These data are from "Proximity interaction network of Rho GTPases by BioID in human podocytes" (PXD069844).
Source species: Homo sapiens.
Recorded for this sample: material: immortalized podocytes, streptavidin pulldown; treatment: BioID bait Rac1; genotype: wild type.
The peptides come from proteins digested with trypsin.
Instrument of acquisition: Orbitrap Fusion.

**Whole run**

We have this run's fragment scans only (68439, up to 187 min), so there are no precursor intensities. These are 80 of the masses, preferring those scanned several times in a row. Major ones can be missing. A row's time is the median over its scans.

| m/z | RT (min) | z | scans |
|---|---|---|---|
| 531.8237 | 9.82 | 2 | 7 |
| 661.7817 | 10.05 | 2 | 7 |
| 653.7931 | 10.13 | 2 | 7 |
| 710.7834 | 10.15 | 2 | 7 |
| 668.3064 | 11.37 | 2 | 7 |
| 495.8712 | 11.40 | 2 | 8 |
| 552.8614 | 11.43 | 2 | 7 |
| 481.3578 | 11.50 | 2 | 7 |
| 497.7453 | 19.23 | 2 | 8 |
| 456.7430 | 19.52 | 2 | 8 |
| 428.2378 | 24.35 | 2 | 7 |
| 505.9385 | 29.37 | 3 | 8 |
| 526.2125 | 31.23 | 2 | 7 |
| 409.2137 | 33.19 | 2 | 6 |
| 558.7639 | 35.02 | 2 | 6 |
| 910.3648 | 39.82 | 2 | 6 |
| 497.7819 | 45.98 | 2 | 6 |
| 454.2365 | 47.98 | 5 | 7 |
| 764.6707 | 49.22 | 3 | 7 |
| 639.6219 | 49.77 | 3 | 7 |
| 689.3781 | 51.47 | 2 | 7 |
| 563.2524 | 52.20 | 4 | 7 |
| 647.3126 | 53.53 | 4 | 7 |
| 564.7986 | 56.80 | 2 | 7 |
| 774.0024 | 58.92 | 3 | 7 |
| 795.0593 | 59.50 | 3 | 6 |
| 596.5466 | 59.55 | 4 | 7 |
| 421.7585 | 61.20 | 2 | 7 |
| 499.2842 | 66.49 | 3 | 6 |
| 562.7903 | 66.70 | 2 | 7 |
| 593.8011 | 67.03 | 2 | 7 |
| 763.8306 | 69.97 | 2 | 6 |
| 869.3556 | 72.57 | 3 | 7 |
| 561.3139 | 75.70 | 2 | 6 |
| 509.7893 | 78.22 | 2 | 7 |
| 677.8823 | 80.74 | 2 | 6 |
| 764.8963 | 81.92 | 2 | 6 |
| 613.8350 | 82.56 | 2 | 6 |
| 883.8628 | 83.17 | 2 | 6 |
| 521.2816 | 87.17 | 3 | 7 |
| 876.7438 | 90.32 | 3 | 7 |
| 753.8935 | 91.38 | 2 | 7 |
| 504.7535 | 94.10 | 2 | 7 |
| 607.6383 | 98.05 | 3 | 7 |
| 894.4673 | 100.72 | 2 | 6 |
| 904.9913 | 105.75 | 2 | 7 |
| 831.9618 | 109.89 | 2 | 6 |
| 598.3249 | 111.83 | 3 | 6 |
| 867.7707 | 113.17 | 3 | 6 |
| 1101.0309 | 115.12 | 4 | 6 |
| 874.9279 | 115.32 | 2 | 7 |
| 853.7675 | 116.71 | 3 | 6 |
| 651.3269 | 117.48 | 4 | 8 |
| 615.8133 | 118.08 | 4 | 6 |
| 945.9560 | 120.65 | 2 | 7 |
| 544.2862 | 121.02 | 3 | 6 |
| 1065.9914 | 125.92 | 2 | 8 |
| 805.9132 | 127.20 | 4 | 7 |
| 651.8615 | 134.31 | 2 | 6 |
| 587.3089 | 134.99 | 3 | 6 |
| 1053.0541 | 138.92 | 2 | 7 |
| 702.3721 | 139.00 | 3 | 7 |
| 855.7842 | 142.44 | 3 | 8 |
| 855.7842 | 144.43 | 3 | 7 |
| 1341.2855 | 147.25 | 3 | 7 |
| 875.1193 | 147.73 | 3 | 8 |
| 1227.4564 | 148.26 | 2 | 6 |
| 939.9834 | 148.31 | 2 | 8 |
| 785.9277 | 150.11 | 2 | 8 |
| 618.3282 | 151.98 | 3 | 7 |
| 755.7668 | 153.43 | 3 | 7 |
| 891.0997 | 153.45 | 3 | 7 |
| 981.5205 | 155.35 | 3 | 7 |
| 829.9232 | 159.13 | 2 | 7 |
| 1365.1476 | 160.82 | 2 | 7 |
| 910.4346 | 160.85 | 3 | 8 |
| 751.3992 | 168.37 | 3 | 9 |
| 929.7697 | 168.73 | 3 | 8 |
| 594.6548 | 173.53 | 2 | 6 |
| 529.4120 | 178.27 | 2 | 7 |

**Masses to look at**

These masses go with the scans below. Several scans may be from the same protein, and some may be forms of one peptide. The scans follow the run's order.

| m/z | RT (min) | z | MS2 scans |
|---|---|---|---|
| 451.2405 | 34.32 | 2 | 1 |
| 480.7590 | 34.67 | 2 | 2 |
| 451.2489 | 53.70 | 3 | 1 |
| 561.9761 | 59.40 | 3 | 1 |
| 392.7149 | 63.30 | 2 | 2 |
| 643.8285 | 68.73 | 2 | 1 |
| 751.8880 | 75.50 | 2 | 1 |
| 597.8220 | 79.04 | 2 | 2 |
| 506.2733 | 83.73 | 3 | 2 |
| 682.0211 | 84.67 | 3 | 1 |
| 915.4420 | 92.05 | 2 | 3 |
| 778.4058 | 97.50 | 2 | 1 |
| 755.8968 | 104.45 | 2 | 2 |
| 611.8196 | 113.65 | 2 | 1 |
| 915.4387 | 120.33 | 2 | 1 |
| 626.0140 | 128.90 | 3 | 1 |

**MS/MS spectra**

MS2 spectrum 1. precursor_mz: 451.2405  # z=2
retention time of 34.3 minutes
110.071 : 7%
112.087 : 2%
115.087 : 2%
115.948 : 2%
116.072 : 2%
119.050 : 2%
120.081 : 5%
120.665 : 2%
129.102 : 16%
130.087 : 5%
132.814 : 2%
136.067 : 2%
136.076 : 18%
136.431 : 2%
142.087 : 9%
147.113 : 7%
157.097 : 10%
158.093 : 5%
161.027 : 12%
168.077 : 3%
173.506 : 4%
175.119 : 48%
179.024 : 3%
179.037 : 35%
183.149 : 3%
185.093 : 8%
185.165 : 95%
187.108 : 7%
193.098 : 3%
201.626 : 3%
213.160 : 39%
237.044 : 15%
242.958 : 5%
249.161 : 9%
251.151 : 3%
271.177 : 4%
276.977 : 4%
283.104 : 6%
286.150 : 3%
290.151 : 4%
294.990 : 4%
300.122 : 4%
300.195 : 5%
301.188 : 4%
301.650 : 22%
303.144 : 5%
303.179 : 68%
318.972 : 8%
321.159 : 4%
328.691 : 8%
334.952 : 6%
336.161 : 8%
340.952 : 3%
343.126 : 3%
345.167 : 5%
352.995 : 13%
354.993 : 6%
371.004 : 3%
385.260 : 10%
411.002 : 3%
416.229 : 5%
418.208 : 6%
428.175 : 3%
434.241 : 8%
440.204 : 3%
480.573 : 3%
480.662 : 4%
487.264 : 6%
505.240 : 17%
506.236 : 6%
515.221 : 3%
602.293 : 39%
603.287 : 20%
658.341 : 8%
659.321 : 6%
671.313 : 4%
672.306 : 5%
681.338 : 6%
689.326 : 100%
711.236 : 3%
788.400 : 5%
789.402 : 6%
Rank 1: LVSPSDQR
P(correct): 0.99
Alternative assignments: n/a
Ion assignments: 112.087 imm(R-NH3) | 157.097 int(SP-CO) | 158.093 y1-NH3 | 175.119 y1 | 185.093 int(SP) | 185.165 a2 | 187.108 int(VS) | 213.160 b2 | 286.150 y2-NH3 | 300.122 int(PSD) | 300.195 b3 | 301.650 y5++ | 303.179 y2 | 336.161 y6-H2O++ | 345.167 y6++ | 418.208 y3 | 505.240 y4 | 602.293 y5 | 671.313 y6-H2O | 672.306 y6-NH3 | 689.326 y6 | 788.400 y7 | 789.402 y7 13C

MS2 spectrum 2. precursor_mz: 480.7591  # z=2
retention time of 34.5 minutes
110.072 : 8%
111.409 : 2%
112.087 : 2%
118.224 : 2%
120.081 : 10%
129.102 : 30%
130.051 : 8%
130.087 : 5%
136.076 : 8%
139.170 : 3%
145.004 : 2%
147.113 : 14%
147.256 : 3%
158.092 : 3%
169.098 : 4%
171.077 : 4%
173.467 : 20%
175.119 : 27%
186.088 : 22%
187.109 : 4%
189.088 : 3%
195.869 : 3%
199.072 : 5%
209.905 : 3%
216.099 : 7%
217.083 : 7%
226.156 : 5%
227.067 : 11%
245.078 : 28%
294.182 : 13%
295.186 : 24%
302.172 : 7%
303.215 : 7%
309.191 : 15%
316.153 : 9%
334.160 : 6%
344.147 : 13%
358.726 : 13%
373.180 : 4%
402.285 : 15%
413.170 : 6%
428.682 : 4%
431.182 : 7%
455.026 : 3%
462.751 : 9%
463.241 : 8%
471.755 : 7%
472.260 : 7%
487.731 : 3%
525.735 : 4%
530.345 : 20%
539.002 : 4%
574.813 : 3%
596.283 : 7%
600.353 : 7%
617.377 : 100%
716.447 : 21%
Rank 1: (+27.99)-SEVSQVKR
P(correct): 0.85
Alternative assignments: anything else (0.15)
Ion assignments: 112.087 imm(R-NH3) | 158.092 y1-NH3 | 169.098 int(VS-H2O) | 175.119 y1 | 187.109 int(VS) | 216.099 int(SQ) | 217.083 a2 | 227.067 b2-H2O | 245.078 b2 | 303.215 y2 | 309.191 y5++ | 316.153 a3 | 344.147 b3 | 358.726 y6++ | 402.285 y3 | 413.170 b4-H2O | 431.182 b4 | 471.755 precursor-H2O++ | 472.260 precursor-H2O++ 13C | 530.345 y4 | 600.353 y5-NH3 | 617.377 y5 | 716.447 y6

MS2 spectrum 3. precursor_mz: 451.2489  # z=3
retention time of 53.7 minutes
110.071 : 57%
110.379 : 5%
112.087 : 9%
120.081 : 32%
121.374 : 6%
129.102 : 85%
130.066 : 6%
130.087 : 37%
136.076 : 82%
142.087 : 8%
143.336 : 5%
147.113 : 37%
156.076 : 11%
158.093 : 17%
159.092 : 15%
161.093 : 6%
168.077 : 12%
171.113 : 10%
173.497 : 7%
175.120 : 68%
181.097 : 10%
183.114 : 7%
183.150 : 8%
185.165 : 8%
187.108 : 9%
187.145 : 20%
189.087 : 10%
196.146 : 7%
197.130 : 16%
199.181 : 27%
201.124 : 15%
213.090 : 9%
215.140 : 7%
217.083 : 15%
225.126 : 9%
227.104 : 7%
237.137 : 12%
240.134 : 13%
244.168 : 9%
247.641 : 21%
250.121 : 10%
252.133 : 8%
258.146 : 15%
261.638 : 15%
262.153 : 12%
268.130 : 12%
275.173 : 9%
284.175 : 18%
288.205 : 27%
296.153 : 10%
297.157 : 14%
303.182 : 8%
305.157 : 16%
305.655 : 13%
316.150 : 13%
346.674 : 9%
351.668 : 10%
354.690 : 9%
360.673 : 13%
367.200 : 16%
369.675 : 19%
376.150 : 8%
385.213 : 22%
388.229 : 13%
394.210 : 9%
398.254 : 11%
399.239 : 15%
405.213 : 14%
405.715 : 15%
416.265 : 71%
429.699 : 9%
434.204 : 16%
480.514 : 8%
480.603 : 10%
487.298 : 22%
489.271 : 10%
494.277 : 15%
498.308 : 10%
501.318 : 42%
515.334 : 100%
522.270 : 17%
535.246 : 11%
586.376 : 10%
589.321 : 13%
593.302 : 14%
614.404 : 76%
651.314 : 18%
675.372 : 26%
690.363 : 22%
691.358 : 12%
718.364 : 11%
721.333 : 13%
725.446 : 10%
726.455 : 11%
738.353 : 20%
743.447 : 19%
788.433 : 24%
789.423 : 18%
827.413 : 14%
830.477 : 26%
Rank 1: (+27.99)-EKVHSEVVQIR
P(correct): 0.70
Alternative assignments: anything else (0.30)
Ion assignments: 110.071 imm(H) | 112.087 imm(R-NH3) | 158.093 y1-NH3 | 175.120 y1 | 258.146 a2 | 261.638 b4++ | 268.130 b2-H2O | 288.205 y2 | 296.153 b5-H2O++ | 305.157 b5++ | 316.150 int(SEV) | 360.673 b6-H2O++ | 367.200 b3-H2O | 369.675 b6++ | 385.213 b3 | 398.254 y3-H2O | 399.239 y3-NH3 | 416.265 y3 | 494.277 a4 | 498.308 y4-NH3 | 515.334 y4 | 522.270 b4 | 589.321 b10++ | 614.404 y5 | 721.333 b6-NH3 | 725.446 y6-H2O | 738.353 b6 | 743.447 y6 | 830.477 y7

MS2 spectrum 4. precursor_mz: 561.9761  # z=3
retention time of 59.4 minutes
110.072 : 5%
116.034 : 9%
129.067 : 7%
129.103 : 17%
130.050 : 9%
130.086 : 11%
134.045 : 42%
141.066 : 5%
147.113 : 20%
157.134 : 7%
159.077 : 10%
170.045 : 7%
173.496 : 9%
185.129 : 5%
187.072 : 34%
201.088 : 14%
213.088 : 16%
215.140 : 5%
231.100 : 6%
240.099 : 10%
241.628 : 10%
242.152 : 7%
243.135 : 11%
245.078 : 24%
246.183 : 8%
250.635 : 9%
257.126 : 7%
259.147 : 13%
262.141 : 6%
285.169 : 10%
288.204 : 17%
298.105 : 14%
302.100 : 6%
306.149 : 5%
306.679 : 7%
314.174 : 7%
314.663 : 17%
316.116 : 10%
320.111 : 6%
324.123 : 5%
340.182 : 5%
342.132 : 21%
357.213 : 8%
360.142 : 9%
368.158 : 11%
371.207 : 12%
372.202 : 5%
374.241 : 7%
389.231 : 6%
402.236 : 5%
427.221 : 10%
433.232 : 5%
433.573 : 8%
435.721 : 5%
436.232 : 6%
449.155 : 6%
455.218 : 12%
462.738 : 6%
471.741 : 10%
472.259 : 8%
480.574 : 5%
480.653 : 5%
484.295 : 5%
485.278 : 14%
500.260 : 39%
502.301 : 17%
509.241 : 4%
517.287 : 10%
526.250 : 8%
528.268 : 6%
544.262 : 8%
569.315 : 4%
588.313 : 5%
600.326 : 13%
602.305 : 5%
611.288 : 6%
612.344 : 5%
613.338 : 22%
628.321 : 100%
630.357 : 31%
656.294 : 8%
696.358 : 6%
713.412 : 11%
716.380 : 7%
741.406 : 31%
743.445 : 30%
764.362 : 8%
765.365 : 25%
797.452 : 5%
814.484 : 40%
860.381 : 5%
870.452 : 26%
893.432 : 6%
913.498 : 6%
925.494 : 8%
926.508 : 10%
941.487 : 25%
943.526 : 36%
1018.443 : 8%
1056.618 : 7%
Rank 1: RQSQQLEALQQQVK
P(correct): 0.99
Alternative assignments: n/a
Ion assignments: 129.103 y1-H2O | 130.086 y1-NH3 | 147.113 y1 | 157.134 int(AL-CO) | 185.129 int(AL) | 201.088 int(EA) | 215.140 int(LE-CO) | 241.628 b4-H2O++ | 242.152 int(QL) | 243.135 int(LE) | 246.183 y2 | 250.635 b4++ | 257.126 int(QQ) | 285.169 b2 | 306.149 b5-NH3++ | 314.174 int(LEA) | 314.663 b5++ | 357.213 y3-NH3 | 371.207 b6++ | 372.202 b3 | 374.241 y3 | 462.738 b8-NH3++ | 484.295 y4-H2O | 485.278 y4-NH3 | 500.260 b4 | 502.301 y4 | 600.326 a5 | 611.288 b5-NH3 | 613.338 y5-NH3 | 628.321 b5 | 630.357 y5 | 713.412 a6 | 741.406 b6 | 743.445 y6 | 797.452 y7-NH3 | 814.484 y7 | 870.452 b7 | 926.508 y8-NH3 | 941.487 b8 | 943.526 y8 | 1056.618 y9
Looks chimeric with: ETELAEEGED, charge 2, m/z 561.23; its peaks: 134.045 y1 | 231.100 b2 | 320.111 y3 | 360.142 b3 | 449.155 y4 | 544.262 b5

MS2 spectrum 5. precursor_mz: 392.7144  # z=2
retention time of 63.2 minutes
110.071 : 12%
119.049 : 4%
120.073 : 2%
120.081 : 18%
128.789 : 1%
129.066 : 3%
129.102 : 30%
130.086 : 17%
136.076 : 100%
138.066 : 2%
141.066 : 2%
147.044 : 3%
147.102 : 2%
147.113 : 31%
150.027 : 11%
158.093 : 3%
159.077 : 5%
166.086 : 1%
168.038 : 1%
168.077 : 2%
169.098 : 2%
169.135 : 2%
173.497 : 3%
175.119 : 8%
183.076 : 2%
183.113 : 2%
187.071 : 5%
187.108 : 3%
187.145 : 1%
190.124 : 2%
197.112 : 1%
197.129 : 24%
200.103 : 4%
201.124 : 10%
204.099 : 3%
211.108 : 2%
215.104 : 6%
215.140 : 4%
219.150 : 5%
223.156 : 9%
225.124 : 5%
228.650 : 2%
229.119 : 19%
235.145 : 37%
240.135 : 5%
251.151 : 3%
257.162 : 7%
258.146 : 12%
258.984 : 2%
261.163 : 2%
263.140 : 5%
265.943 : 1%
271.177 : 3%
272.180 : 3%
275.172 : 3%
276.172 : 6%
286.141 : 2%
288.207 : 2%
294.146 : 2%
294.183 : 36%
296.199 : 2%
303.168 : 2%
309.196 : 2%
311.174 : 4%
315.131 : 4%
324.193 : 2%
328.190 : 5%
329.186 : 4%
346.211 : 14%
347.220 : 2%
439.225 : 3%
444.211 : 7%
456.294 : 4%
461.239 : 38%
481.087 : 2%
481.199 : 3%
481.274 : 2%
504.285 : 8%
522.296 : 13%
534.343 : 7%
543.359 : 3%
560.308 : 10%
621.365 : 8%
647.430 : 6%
Rank 1: (-17.03)-QLVDAQK
P(correct): 0.98
Alternative assignments: n/a
Ion assignments: 129.102 y1-H2O | 130.086 y1-NH3 | 147.113 y1 | 197.129 a2 | 225.124 b2 | 257.162 y2-H2O | 258.146 y2-NH3 | 275.172 y2 | 286.141 int(VDA) | 296.199 a3 | 315.131 int(DAQ) | 324.193 b3 | 328.190 y6-H2O++ | 329.186 y3-NH3 | 346.211 y3 | 439.225 b4 | 444.211 y4-NH3 | 461.239 y4 | 560.308 y5

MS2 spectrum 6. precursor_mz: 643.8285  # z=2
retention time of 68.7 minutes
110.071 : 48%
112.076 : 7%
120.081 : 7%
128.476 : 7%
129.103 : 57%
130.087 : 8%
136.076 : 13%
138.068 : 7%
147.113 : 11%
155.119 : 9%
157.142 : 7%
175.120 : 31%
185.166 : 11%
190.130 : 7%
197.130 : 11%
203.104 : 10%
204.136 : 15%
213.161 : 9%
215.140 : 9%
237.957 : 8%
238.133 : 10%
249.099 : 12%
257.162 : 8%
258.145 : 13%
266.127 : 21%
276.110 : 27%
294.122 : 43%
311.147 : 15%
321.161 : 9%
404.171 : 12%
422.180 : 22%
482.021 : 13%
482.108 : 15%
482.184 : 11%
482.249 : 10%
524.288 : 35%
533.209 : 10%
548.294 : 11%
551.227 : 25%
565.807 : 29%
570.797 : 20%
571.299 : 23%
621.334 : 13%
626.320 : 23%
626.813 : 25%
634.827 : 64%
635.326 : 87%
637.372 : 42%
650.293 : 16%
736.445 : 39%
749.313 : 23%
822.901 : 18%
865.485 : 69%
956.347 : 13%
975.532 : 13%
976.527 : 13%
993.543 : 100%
Rank 1: (+27.99)-QHQEVISVYR
P(correct): 0.90
Alternative assignments: n/a
Ion assignments: 110.071 imm(H) | 136.076 imm(Y) | 175.120 y1 | 185.166 int(VI-CO) | 213.161 int(VI) | 266.127 a2 | 276.110 b2-H2O | 294.122 b2 | 321.161 y2-NH3 | 404.171 b3-H2O | 422.180 b3 | 524.288 y4 | 533.209 b4-H2O | 551.227 b4 | 565.807 y9++ | 634.827 precursor-H2O++ | 635.326 precursor-NH3++ | 637.372 y5 | 650.293 b5 | 736.445 y6 | 865.485 y7 | 975.532 y8-H2O | 976.527 y8-NH3 | 993.543 y8

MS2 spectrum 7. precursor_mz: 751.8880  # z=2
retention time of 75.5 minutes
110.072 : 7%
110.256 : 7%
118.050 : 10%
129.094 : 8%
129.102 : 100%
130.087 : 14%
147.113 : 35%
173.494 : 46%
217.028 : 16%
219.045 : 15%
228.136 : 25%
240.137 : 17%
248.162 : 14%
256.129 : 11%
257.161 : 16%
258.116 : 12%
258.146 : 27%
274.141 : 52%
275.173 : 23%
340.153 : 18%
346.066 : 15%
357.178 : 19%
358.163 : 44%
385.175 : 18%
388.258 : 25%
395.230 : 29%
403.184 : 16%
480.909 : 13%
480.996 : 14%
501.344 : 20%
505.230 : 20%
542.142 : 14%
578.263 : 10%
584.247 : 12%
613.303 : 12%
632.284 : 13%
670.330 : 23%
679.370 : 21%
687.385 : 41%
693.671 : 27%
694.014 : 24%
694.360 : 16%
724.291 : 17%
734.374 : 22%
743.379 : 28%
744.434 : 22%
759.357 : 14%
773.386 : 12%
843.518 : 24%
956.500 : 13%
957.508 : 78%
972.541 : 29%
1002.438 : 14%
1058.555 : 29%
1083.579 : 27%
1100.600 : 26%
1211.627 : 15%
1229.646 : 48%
Rank 1: SK(+58.01)EQEVNELLQK
P(correct): 0.70
Alternative assignments: anything else (0.30)
Ion assignments: 129.102 y1-H2O | 130.087 y1-NH3 | 147.113 y1 | 256.129 b2-H2O | 257.161 y2-H2O | 258.146 y2-NH3 | 274.141 b2 | 275.173 y2 | 357.178 int(QEV) | 385.175 b3-H2O | 388.258 y3 | 403.184 b3 | 501.344 y4 | 670.330 b11-NH3++ | 743.379 precursor-NH3++ | 744.434 y6 | 759.357 b6 | 972.541 y8 | 1002.438 b8 | 1083.579 y9-NH3 | 1100.600 y9 | 1211.627 y10-H2O | 1229.646 y10

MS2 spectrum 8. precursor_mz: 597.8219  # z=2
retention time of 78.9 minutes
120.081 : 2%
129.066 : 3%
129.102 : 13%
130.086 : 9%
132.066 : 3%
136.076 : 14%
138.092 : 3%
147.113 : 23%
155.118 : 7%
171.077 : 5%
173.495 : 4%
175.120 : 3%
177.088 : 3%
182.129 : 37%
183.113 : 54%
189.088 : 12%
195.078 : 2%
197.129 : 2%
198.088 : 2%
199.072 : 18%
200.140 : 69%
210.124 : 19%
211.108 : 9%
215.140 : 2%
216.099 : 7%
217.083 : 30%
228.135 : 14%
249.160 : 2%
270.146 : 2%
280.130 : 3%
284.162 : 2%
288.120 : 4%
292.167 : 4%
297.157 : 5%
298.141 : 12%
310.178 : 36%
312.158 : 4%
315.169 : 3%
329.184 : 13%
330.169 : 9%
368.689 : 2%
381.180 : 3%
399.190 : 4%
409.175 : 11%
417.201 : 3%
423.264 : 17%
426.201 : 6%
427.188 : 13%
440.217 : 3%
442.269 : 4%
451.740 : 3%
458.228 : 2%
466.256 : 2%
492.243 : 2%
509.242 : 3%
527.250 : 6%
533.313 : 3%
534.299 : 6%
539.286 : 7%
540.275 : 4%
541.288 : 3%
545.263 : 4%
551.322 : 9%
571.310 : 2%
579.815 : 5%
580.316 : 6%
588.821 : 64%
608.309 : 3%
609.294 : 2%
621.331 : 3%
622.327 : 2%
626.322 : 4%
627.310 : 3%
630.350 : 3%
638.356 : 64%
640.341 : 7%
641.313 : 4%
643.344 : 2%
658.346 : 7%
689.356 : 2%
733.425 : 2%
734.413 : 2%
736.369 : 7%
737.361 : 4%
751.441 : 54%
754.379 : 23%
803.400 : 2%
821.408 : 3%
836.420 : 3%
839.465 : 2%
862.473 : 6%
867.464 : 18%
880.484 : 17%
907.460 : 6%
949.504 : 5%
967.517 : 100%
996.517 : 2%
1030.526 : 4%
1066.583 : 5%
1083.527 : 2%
Rank 1: QVSELSQLYK
P(correct): 0.99
Alternative assignments: n/a
Ion assignments: 129.102 y1-H2O | 130.086 y1-NH3 | 136.076 imm(Y) | 147.113 y1 | 189.088 int(SE-CO) | 198.088 int(SQ-H2O) | 199.072 int(SE-H2O) | 200.140 a2 | 210.124 b2-H2O | 211.108 b2-NH3 | 216.099 int(SQ) | 217.083 int(SE) | 228.135 b2 | 292.167 y2-H2O | 297.157 b3-H2O | 298.141 b3-NH3 | 310.178 y2 | 312.158 int(SEL-H2O) | 315.169 b3 | 329.184 int(LSQ) | 330.169 int(SEL) | 417.201 int(SELS) | 423.264 y3 | 426.201 b4-H2O | 427.188 b4-NH3 | 442.269 int(LSQL) | 458.228 int(ELSQ) | 533.313 y4-H2O | 534.299 y4-NH3 | 539.286 b5-H2O | 540.275 b5-NH3 | 551.322 y4 | 588.821 precursor-H2O++ | 621.331 y5-NH3 | 626.322 b6-H2O | 627.310 b6-NH3 | 638.356 y5 | 733.425 y6-H2O | 734.413 y6-NH3 | 751.441 y6 | 754.379 b7-H2O | 862.473 y7-H2O | 867.464 b8-H2O | 880.484 y7 | 949.504 y8-H2O | 967.517 y8 | 1030.526 b9-H2O | 1066.583 y9

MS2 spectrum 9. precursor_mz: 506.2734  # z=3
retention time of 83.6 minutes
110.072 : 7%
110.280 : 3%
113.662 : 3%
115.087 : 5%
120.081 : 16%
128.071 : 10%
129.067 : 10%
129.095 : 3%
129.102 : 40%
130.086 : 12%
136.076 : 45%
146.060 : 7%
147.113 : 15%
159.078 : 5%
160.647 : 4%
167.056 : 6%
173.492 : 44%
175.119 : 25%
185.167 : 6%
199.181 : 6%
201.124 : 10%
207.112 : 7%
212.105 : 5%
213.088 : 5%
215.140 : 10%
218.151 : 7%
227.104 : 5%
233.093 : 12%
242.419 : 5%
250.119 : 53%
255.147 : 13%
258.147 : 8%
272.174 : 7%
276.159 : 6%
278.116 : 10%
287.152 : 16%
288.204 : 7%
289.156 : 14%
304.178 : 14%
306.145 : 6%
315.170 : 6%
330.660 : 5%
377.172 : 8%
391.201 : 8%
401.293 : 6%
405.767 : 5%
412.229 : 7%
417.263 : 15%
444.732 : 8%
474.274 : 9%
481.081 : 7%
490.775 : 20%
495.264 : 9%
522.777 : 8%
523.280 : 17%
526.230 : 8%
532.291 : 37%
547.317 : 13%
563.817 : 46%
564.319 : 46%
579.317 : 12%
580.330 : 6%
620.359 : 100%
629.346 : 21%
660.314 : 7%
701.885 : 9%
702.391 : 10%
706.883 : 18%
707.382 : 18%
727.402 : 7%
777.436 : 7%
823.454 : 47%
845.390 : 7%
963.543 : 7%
Rank 1: NYLFRPPPPYPR
P(correct): 0.99
Alternative assignments: n/a
Ion assignments: 120.081 imm(F) | 136.076 imm(Y) | 175.119 y1 | 250.119 a2 | 255.147 y2-NH3 | 272.174 y2 | 278.116 b2 | 304.178 int(FR) | 391.201 b3 | 412.229 y7++ | 417.263 int(LFR) | 532.291 y4 | 563.817 y9++ | 564.319 y9++ 13C | 580.330 int(YLFR) | 620.359 y10++ | 629.346 y5 | 701.885 y11++ | 702.391 y11++ 13C | 823.454 y7

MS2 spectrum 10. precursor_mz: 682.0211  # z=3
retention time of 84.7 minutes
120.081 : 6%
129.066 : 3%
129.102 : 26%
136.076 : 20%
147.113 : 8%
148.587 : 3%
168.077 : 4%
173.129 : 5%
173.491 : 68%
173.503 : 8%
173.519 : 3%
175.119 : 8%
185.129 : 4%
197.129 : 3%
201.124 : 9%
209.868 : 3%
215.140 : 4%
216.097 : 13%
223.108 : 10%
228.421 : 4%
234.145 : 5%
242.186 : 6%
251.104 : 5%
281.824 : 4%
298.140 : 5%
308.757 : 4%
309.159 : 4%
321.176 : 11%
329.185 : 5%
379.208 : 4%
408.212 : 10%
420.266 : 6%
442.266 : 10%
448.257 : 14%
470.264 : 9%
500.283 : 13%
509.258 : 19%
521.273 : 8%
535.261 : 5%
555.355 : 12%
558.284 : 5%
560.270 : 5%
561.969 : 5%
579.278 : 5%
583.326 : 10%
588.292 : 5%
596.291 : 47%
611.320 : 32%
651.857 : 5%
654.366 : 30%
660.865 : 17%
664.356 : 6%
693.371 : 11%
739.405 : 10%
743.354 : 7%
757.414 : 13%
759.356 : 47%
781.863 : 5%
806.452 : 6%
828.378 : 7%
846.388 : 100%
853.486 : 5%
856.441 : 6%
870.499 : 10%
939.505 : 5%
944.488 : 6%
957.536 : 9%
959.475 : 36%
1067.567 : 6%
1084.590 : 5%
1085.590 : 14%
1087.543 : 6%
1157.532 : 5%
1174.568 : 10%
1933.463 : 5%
Rank 1: LKEALN(+0.98)SLSQLSYSTSSSK
P(correct): 0.95
Alternative assignments: n/a
Ion assignments: 129.102 y1-H2O | 136.076 imm(Y) | 147.113 y1 | 173.129 int(SL-CO) | 185.129 int(AL) | 201.124 int(SL) | 216.097 int(SQ) | 223.108 int(SY-CO) | 234.145 y2 | 242.186 b2 | 251.104 int(SY) | 321.176 y3 | 329.185 int(KEA) | 379.208 b7++ | 408.212 y4 | 442.266 b4 | 470.264 b9-H2O++ | 509.258 y5 | 535.261 y10-H2O++ | 555.355 b5 | 579.278 y11-NH3++ | 596.291 y6 | 739.405 b7-H2O | 757.414 b7 | 759.356 y7 | 828.378 y8-H2O | 846.388 y8 | 853.486 b8-NH3 | 870.499 b8 | 939.505 b9-H2O | 957.536 b9 | 959.475 y9 | 1067.567 b10-H2O | 1085.590 b10 | 1087.543 y10 | 1157.532 y11-NH3 | 1174.568 y11

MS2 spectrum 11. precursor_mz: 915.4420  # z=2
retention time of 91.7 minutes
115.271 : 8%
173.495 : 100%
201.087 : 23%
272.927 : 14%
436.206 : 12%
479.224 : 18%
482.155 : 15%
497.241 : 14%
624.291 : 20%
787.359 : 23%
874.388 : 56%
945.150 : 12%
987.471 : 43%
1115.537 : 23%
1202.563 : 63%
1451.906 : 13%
Rank 1: EALNSLSQLSYSTSS(+27.99)SK
P(correct): 0.30
Alternative assignments: EALNSLSQLSYSTSSS(+27.99)K (0.30); EALNSLSQLSYSTS(+27.99)SSK (0.30); anything else (0.10)
Too few site-determining ions to place the modification firmly.
Ion assignments (first sequence): 201.087 b2 | 436.206 y4 | 497.241 b5-H2O | 624.291 y6 | 787.359 y7 | 874.388 y8 | 987.471 y9 | 1115.537 y10 | 1202.563 y11

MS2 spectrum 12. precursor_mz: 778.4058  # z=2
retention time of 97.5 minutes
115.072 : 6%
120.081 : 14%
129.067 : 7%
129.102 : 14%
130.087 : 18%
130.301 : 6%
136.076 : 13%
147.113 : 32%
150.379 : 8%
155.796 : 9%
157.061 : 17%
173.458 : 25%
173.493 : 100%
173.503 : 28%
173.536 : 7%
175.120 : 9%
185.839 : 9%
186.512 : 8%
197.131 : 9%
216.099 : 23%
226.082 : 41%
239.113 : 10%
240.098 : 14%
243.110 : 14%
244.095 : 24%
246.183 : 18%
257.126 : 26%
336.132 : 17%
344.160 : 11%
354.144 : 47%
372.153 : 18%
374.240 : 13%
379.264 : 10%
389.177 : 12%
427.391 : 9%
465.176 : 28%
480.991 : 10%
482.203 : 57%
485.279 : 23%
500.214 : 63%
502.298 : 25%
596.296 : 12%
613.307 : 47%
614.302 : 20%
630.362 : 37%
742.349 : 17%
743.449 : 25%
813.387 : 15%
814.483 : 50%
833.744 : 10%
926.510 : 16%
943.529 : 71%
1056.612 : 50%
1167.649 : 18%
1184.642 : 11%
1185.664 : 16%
Against scan 4, this peptide measures about 128.11 Da lighter. Shared peaks include scan 4's y2, y3, y4, y5, y6, y7, y8 and y9. Shifted by that mass: that scan's b2 to 157.061 (b1 here), b3 to 244.095 (b2 here), b4 to 372.153 (b3 here), b5 to 500.214 (b4 here), b6 to 613.307 (b5 here).
Rank 1: (+27.99)-QSQQLEALQQQVK
P(correct): 0.90
Alternative assignments: n/a
Ion assignments: 129.067 a1 | 129.102 y1-H2O | 130.087 y1-NH3 | 147.113 y1 | 157.061 b1 | 216.099 a2 | 226.082 b2-H2O | 244.095 b2 | 246.183 y2 | 257.126 int(QQ) | 344.160 a3 | 354.144 b3-H2O | 372.153 b3 | 374.240 y3 | 482.203 b4-H2O | 485.279 y4-NH3 | 500.214 b4 | 502.298 y4 | 613.307 b5 | 630.362 y5 | 742.349 b6 | 743.449 y6 | 813.387 b7 | 814.483 y7 | 926.510 y8-NH3 | 943.529 y8 | 1056.612 y9 | 1167.649 y10-NH3

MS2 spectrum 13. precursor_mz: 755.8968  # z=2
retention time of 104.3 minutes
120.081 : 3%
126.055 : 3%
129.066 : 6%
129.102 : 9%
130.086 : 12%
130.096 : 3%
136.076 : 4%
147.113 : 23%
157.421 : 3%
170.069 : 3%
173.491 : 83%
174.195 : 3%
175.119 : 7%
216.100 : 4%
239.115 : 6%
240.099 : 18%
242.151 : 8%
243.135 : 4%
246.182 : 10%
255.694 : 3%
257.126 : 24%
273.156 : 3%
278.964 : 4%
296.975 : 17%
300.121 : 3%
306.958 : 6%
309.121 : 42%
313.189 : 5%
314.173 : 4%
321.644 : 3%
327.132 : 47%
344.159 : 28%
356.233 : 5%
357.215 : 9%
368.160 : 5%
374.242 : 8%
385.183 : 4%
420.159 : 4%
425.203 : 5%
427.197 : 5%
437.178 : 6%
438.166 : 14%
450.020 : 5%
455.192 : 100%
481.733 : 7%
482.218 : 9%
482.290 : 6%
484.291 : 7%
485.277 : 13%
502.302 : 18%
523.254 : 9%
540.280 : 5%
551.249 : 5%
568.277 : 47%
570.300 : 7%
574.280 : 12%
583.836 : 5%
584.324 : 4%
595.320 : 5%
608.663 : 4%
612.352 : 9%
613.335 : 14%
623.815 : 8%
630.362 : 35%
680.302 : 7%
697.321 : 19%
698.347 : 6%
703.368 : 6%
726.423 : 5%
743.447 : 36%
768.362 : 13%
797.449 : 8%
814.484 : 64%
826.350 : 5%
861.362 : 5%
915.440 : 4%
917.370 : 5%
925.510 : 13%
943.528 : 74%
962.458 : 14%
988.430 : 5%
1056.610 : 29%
Relative to scan 12, this peptide measures about 45.02 Da lighter. Shared peaks include that scan's y2, y3, y4, y5, y6, y7, y8 and y9. Moved by the same mass: that scan's b3 to 327.132, b4 to 455.192, b5 to 568.277, b6 to 697.321, b7 to 768.362.
Rank 1: (-17.03)-QSQQLEALQQQVK
P(correct): 0.99
Alternative assignments: n/a
Ion assignments: 129.102 y1-H2O | 130.086 y1-NH3 | 147.113 y1 | 216.100 int(SQ) | 242.151 int(QL) | 243.135 int(LE) | 246.182 y2 | 257.126 int(QQ) | 309.121 b3-H2O | 313.189 int(ALQ) | 314.173 int(LEA) | 327.132 b3 | 344.159 int(SQQ) | 356.233 y3-H2O | 357.215 y3-NH3 | 374.242 y3 | 385.183 int(QQQ) | 427.197 a4 | 437.178 b4-H2O | 438.166 b4-NH3 | 455.192 b4 | 484.291 y4-H2O | 485.277 y4-NH3 | 502.302 y4 | 540.280 a5 | 551.249 b5-NH3 | 568.277 b5 | 583.836 y10-H2O++ | 584.324 y10-NH3++ | 613.335 y5-NH3 | 630.362 y5 | 697.321 b6 | 726.423 y6-NH3 | 743.447 y6 | 768.362 b7 | 814.484 y7 | 925.510 y8-H2O | 943.528 y8 | 1056.610 y9

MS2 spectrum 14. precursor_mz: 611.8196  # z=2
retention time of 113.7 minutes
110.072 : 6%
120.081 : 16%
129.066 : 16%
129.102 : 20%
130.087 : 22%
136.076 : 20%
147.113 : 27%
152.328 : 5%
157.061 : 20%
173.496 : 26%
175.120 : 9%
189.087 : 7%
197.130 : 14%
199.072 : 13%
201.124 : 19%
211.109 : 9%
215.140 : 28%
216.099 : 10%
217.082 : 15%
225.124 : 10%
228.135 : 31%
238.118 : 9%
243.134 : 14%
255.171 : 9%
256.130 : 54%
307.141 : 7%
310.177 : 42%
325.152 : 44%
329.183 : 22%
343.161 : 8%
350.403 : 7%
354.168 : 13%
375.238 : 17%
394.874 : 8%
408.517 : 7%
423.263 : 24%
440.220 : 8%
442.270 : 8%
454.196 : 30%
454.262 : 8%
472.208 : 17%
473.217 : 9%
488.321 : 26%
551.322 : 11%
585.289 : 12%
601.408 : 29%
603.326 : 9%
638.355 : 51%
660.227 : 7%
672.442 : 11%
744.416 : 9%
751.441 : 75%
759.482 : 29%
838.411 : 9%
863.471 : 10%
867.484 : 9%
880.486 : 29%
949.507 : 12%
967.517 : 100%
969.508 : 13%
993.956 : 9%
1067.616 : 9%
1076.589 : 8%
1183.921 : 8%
Compared with scan 8, this peptide measures about 28.00 Da heavier. The peaks in common include that scan's y1, y2, y3, y4, y5, y6, y7 and y8. Shifted by that mass: scan 8's b2 to 256.130, b3 to 343.161.
Rank 1: (+27.99)-QVSELSQLYK
P(correct): 0.90
Alternative assignments: n/a
Ion assignments: 129.066 a1 | 129.102 y1-H2O | 130.087 y1-NH3 | 136.076 imm(Y) | 147.113 y1 | 157.061 b1 | 189.087 int(SE-CO) | 199.072 int(SE-H2O) | 201.124 int(LS) | 215.140 int(EL-CO) | 216.099 int(SQ) | 217.082 int(SE) | 225.124 int(EL-H2O) | 228.135 a2 | 238.118 b2-H2O | 243.134 int(EL) | 256.130 b2 | 310.177 y2 | 325.152 b3-H2O | 329.183 int(LSQ) | 343.161 b3 | 423.263 y3 | 442.270 int(LSQL) | 454.196 b4-H2O | 472.208 b4 | 551.322 y4 | 585.289 b5 | 638.355 y5 | 751.441 y6 | 880.486 y7 | 949.507 y8-H2O | 967.517 y8

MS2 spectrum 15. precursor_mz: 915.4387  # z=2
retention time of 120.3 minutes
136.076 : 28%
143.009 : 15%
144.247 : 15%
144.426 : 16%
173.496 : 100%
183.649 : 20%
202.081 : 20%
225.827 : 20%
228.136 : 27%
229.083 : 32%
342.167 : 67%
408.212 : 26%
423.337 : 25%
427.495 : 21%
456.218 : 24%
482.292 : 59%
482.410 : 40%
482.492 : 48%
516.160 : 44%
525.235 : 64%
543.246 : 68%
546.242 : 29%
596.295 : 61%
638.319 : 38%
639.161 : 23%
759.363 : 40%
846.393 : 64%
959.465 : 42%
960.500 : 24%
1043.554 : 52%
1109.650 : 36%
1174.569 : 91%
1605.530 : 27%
Relative to scan 10, this peptide measures about 214.18 Da lighter. Recurring here: that scan's y4, y6, y7, y8, y9 and y11. Moved by the same mass: scan 10's b7 to 543.246 (b5 here).
Rank 1: (+27.99)-EALNSLSQLSYSTSSSK
P(correct): 0.90
Alternative assignments: n/a
Ion assignments: 136.076 imm(Y) | 228.136 int(LN) | 229.083 b2 | 342.167 b3 | 408.212 y4 | 456.218 b4 | 525.235 b5-H2O | 543.246 b5 | 596.295 y6 | 638.319 b6-H2O | 759.363 y7 | 846.393 y8 | 959.465 y9 | 1174.569 y11

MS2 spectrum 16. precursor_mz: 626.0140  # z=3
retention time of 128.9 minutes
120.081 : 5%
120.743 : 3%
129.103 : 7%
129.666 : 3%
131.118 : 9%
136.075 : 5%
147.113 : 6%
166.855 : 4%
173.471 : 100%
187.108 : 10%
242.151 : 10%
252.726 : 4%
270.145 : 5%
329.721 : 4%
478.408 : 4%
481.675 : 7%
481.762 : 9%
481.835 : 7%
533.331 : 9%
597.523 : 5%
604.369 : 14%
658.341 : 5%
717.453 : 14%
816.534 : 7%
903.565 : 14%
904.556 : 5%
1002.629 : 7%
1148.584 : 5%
Rank 1: LQSSLESEVSVLASK(+58.01)LK
P(correct): 0.70
Alternative assignments: anything else (0.30)
Ion assignments: 129.103 y1-H2O | 147.113 y1 | 242.151 b2 | 533.331 y4 | 604.369 y5 | 658.341 b6 | 717.453 y6 | 1002.629 y9

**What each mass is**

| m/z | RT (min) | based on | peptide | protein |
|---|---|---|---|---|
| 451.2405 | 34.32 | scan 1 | LVSPSDQR | PTPN14 |
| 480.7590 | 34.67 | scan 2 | (+27.99)-SEVSQVKR | RAI14 |
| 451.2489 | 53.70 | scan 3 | (+27.99)-EKVHSEVVQIR (uncertain) | RAI14, if the peptide is right |
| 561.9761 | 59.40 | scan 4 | RQSQQLEALQQQVK | RAI14 |
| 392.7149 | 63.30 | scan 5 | (-17.03)-QLVDAQK | RAI14 |
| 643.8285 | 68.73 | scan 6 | (+27.99)-QHQEVISVYR | RAI14 |
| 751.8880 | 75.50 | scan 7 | SK(+58.01)EQEVNELLQK (uncertain) | RAI14, if the peptide is right |
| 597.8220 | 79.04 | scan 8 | QVSELSQLYK | RAI14 |
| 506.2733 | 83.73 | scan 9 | NYLFRPPPPYPR | PTPN14 |
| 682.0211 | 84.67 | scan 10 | LKEALN(+0.98)SLSQLSYSTSSSK | RAI14 |
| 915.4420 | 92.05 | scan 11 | EALNSLSQLSYSTSS(+27.99)SK (site uncertain) | RAI14 |
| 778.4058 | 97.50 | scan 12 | (+27.99)-QSQQLEALQQQVK | RAI14 |
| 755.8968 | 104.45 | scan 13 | (-17.03)-QSQQLEALQQQVK | RAI14 |
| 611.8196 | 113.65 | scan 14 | (+27.99)-QVSELSQLYK | RAI14 |
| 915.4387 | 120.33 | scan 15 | (+27.99)-EALNSLSQLSYSTSSSK | RAI14 |
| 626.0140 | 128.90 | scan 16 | LQSSLESEVSVLASK(+58.01)LK (uncertain) | RAI14, if the peptide is right |

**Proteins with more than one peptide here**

- Scans 1 and 9: 2 peptides of Tyrosine-protein phosphatase non-receptor type 14 (PTPN14, Q15678). These scans cover residues 510-517 and 561-572 of its 1187 residues.
- Scans 2, 4, 5, 6, 8, 10, 11, 12, 13, 14 and 15: 8 peptides of Ankycorbin (RAI14, Q9P0K7). These scans cover residues 644-653, 718-724, 826-833, 894-926 and 938-947 of its 980 residues. Scans 3, 7 and 16 may belong here too.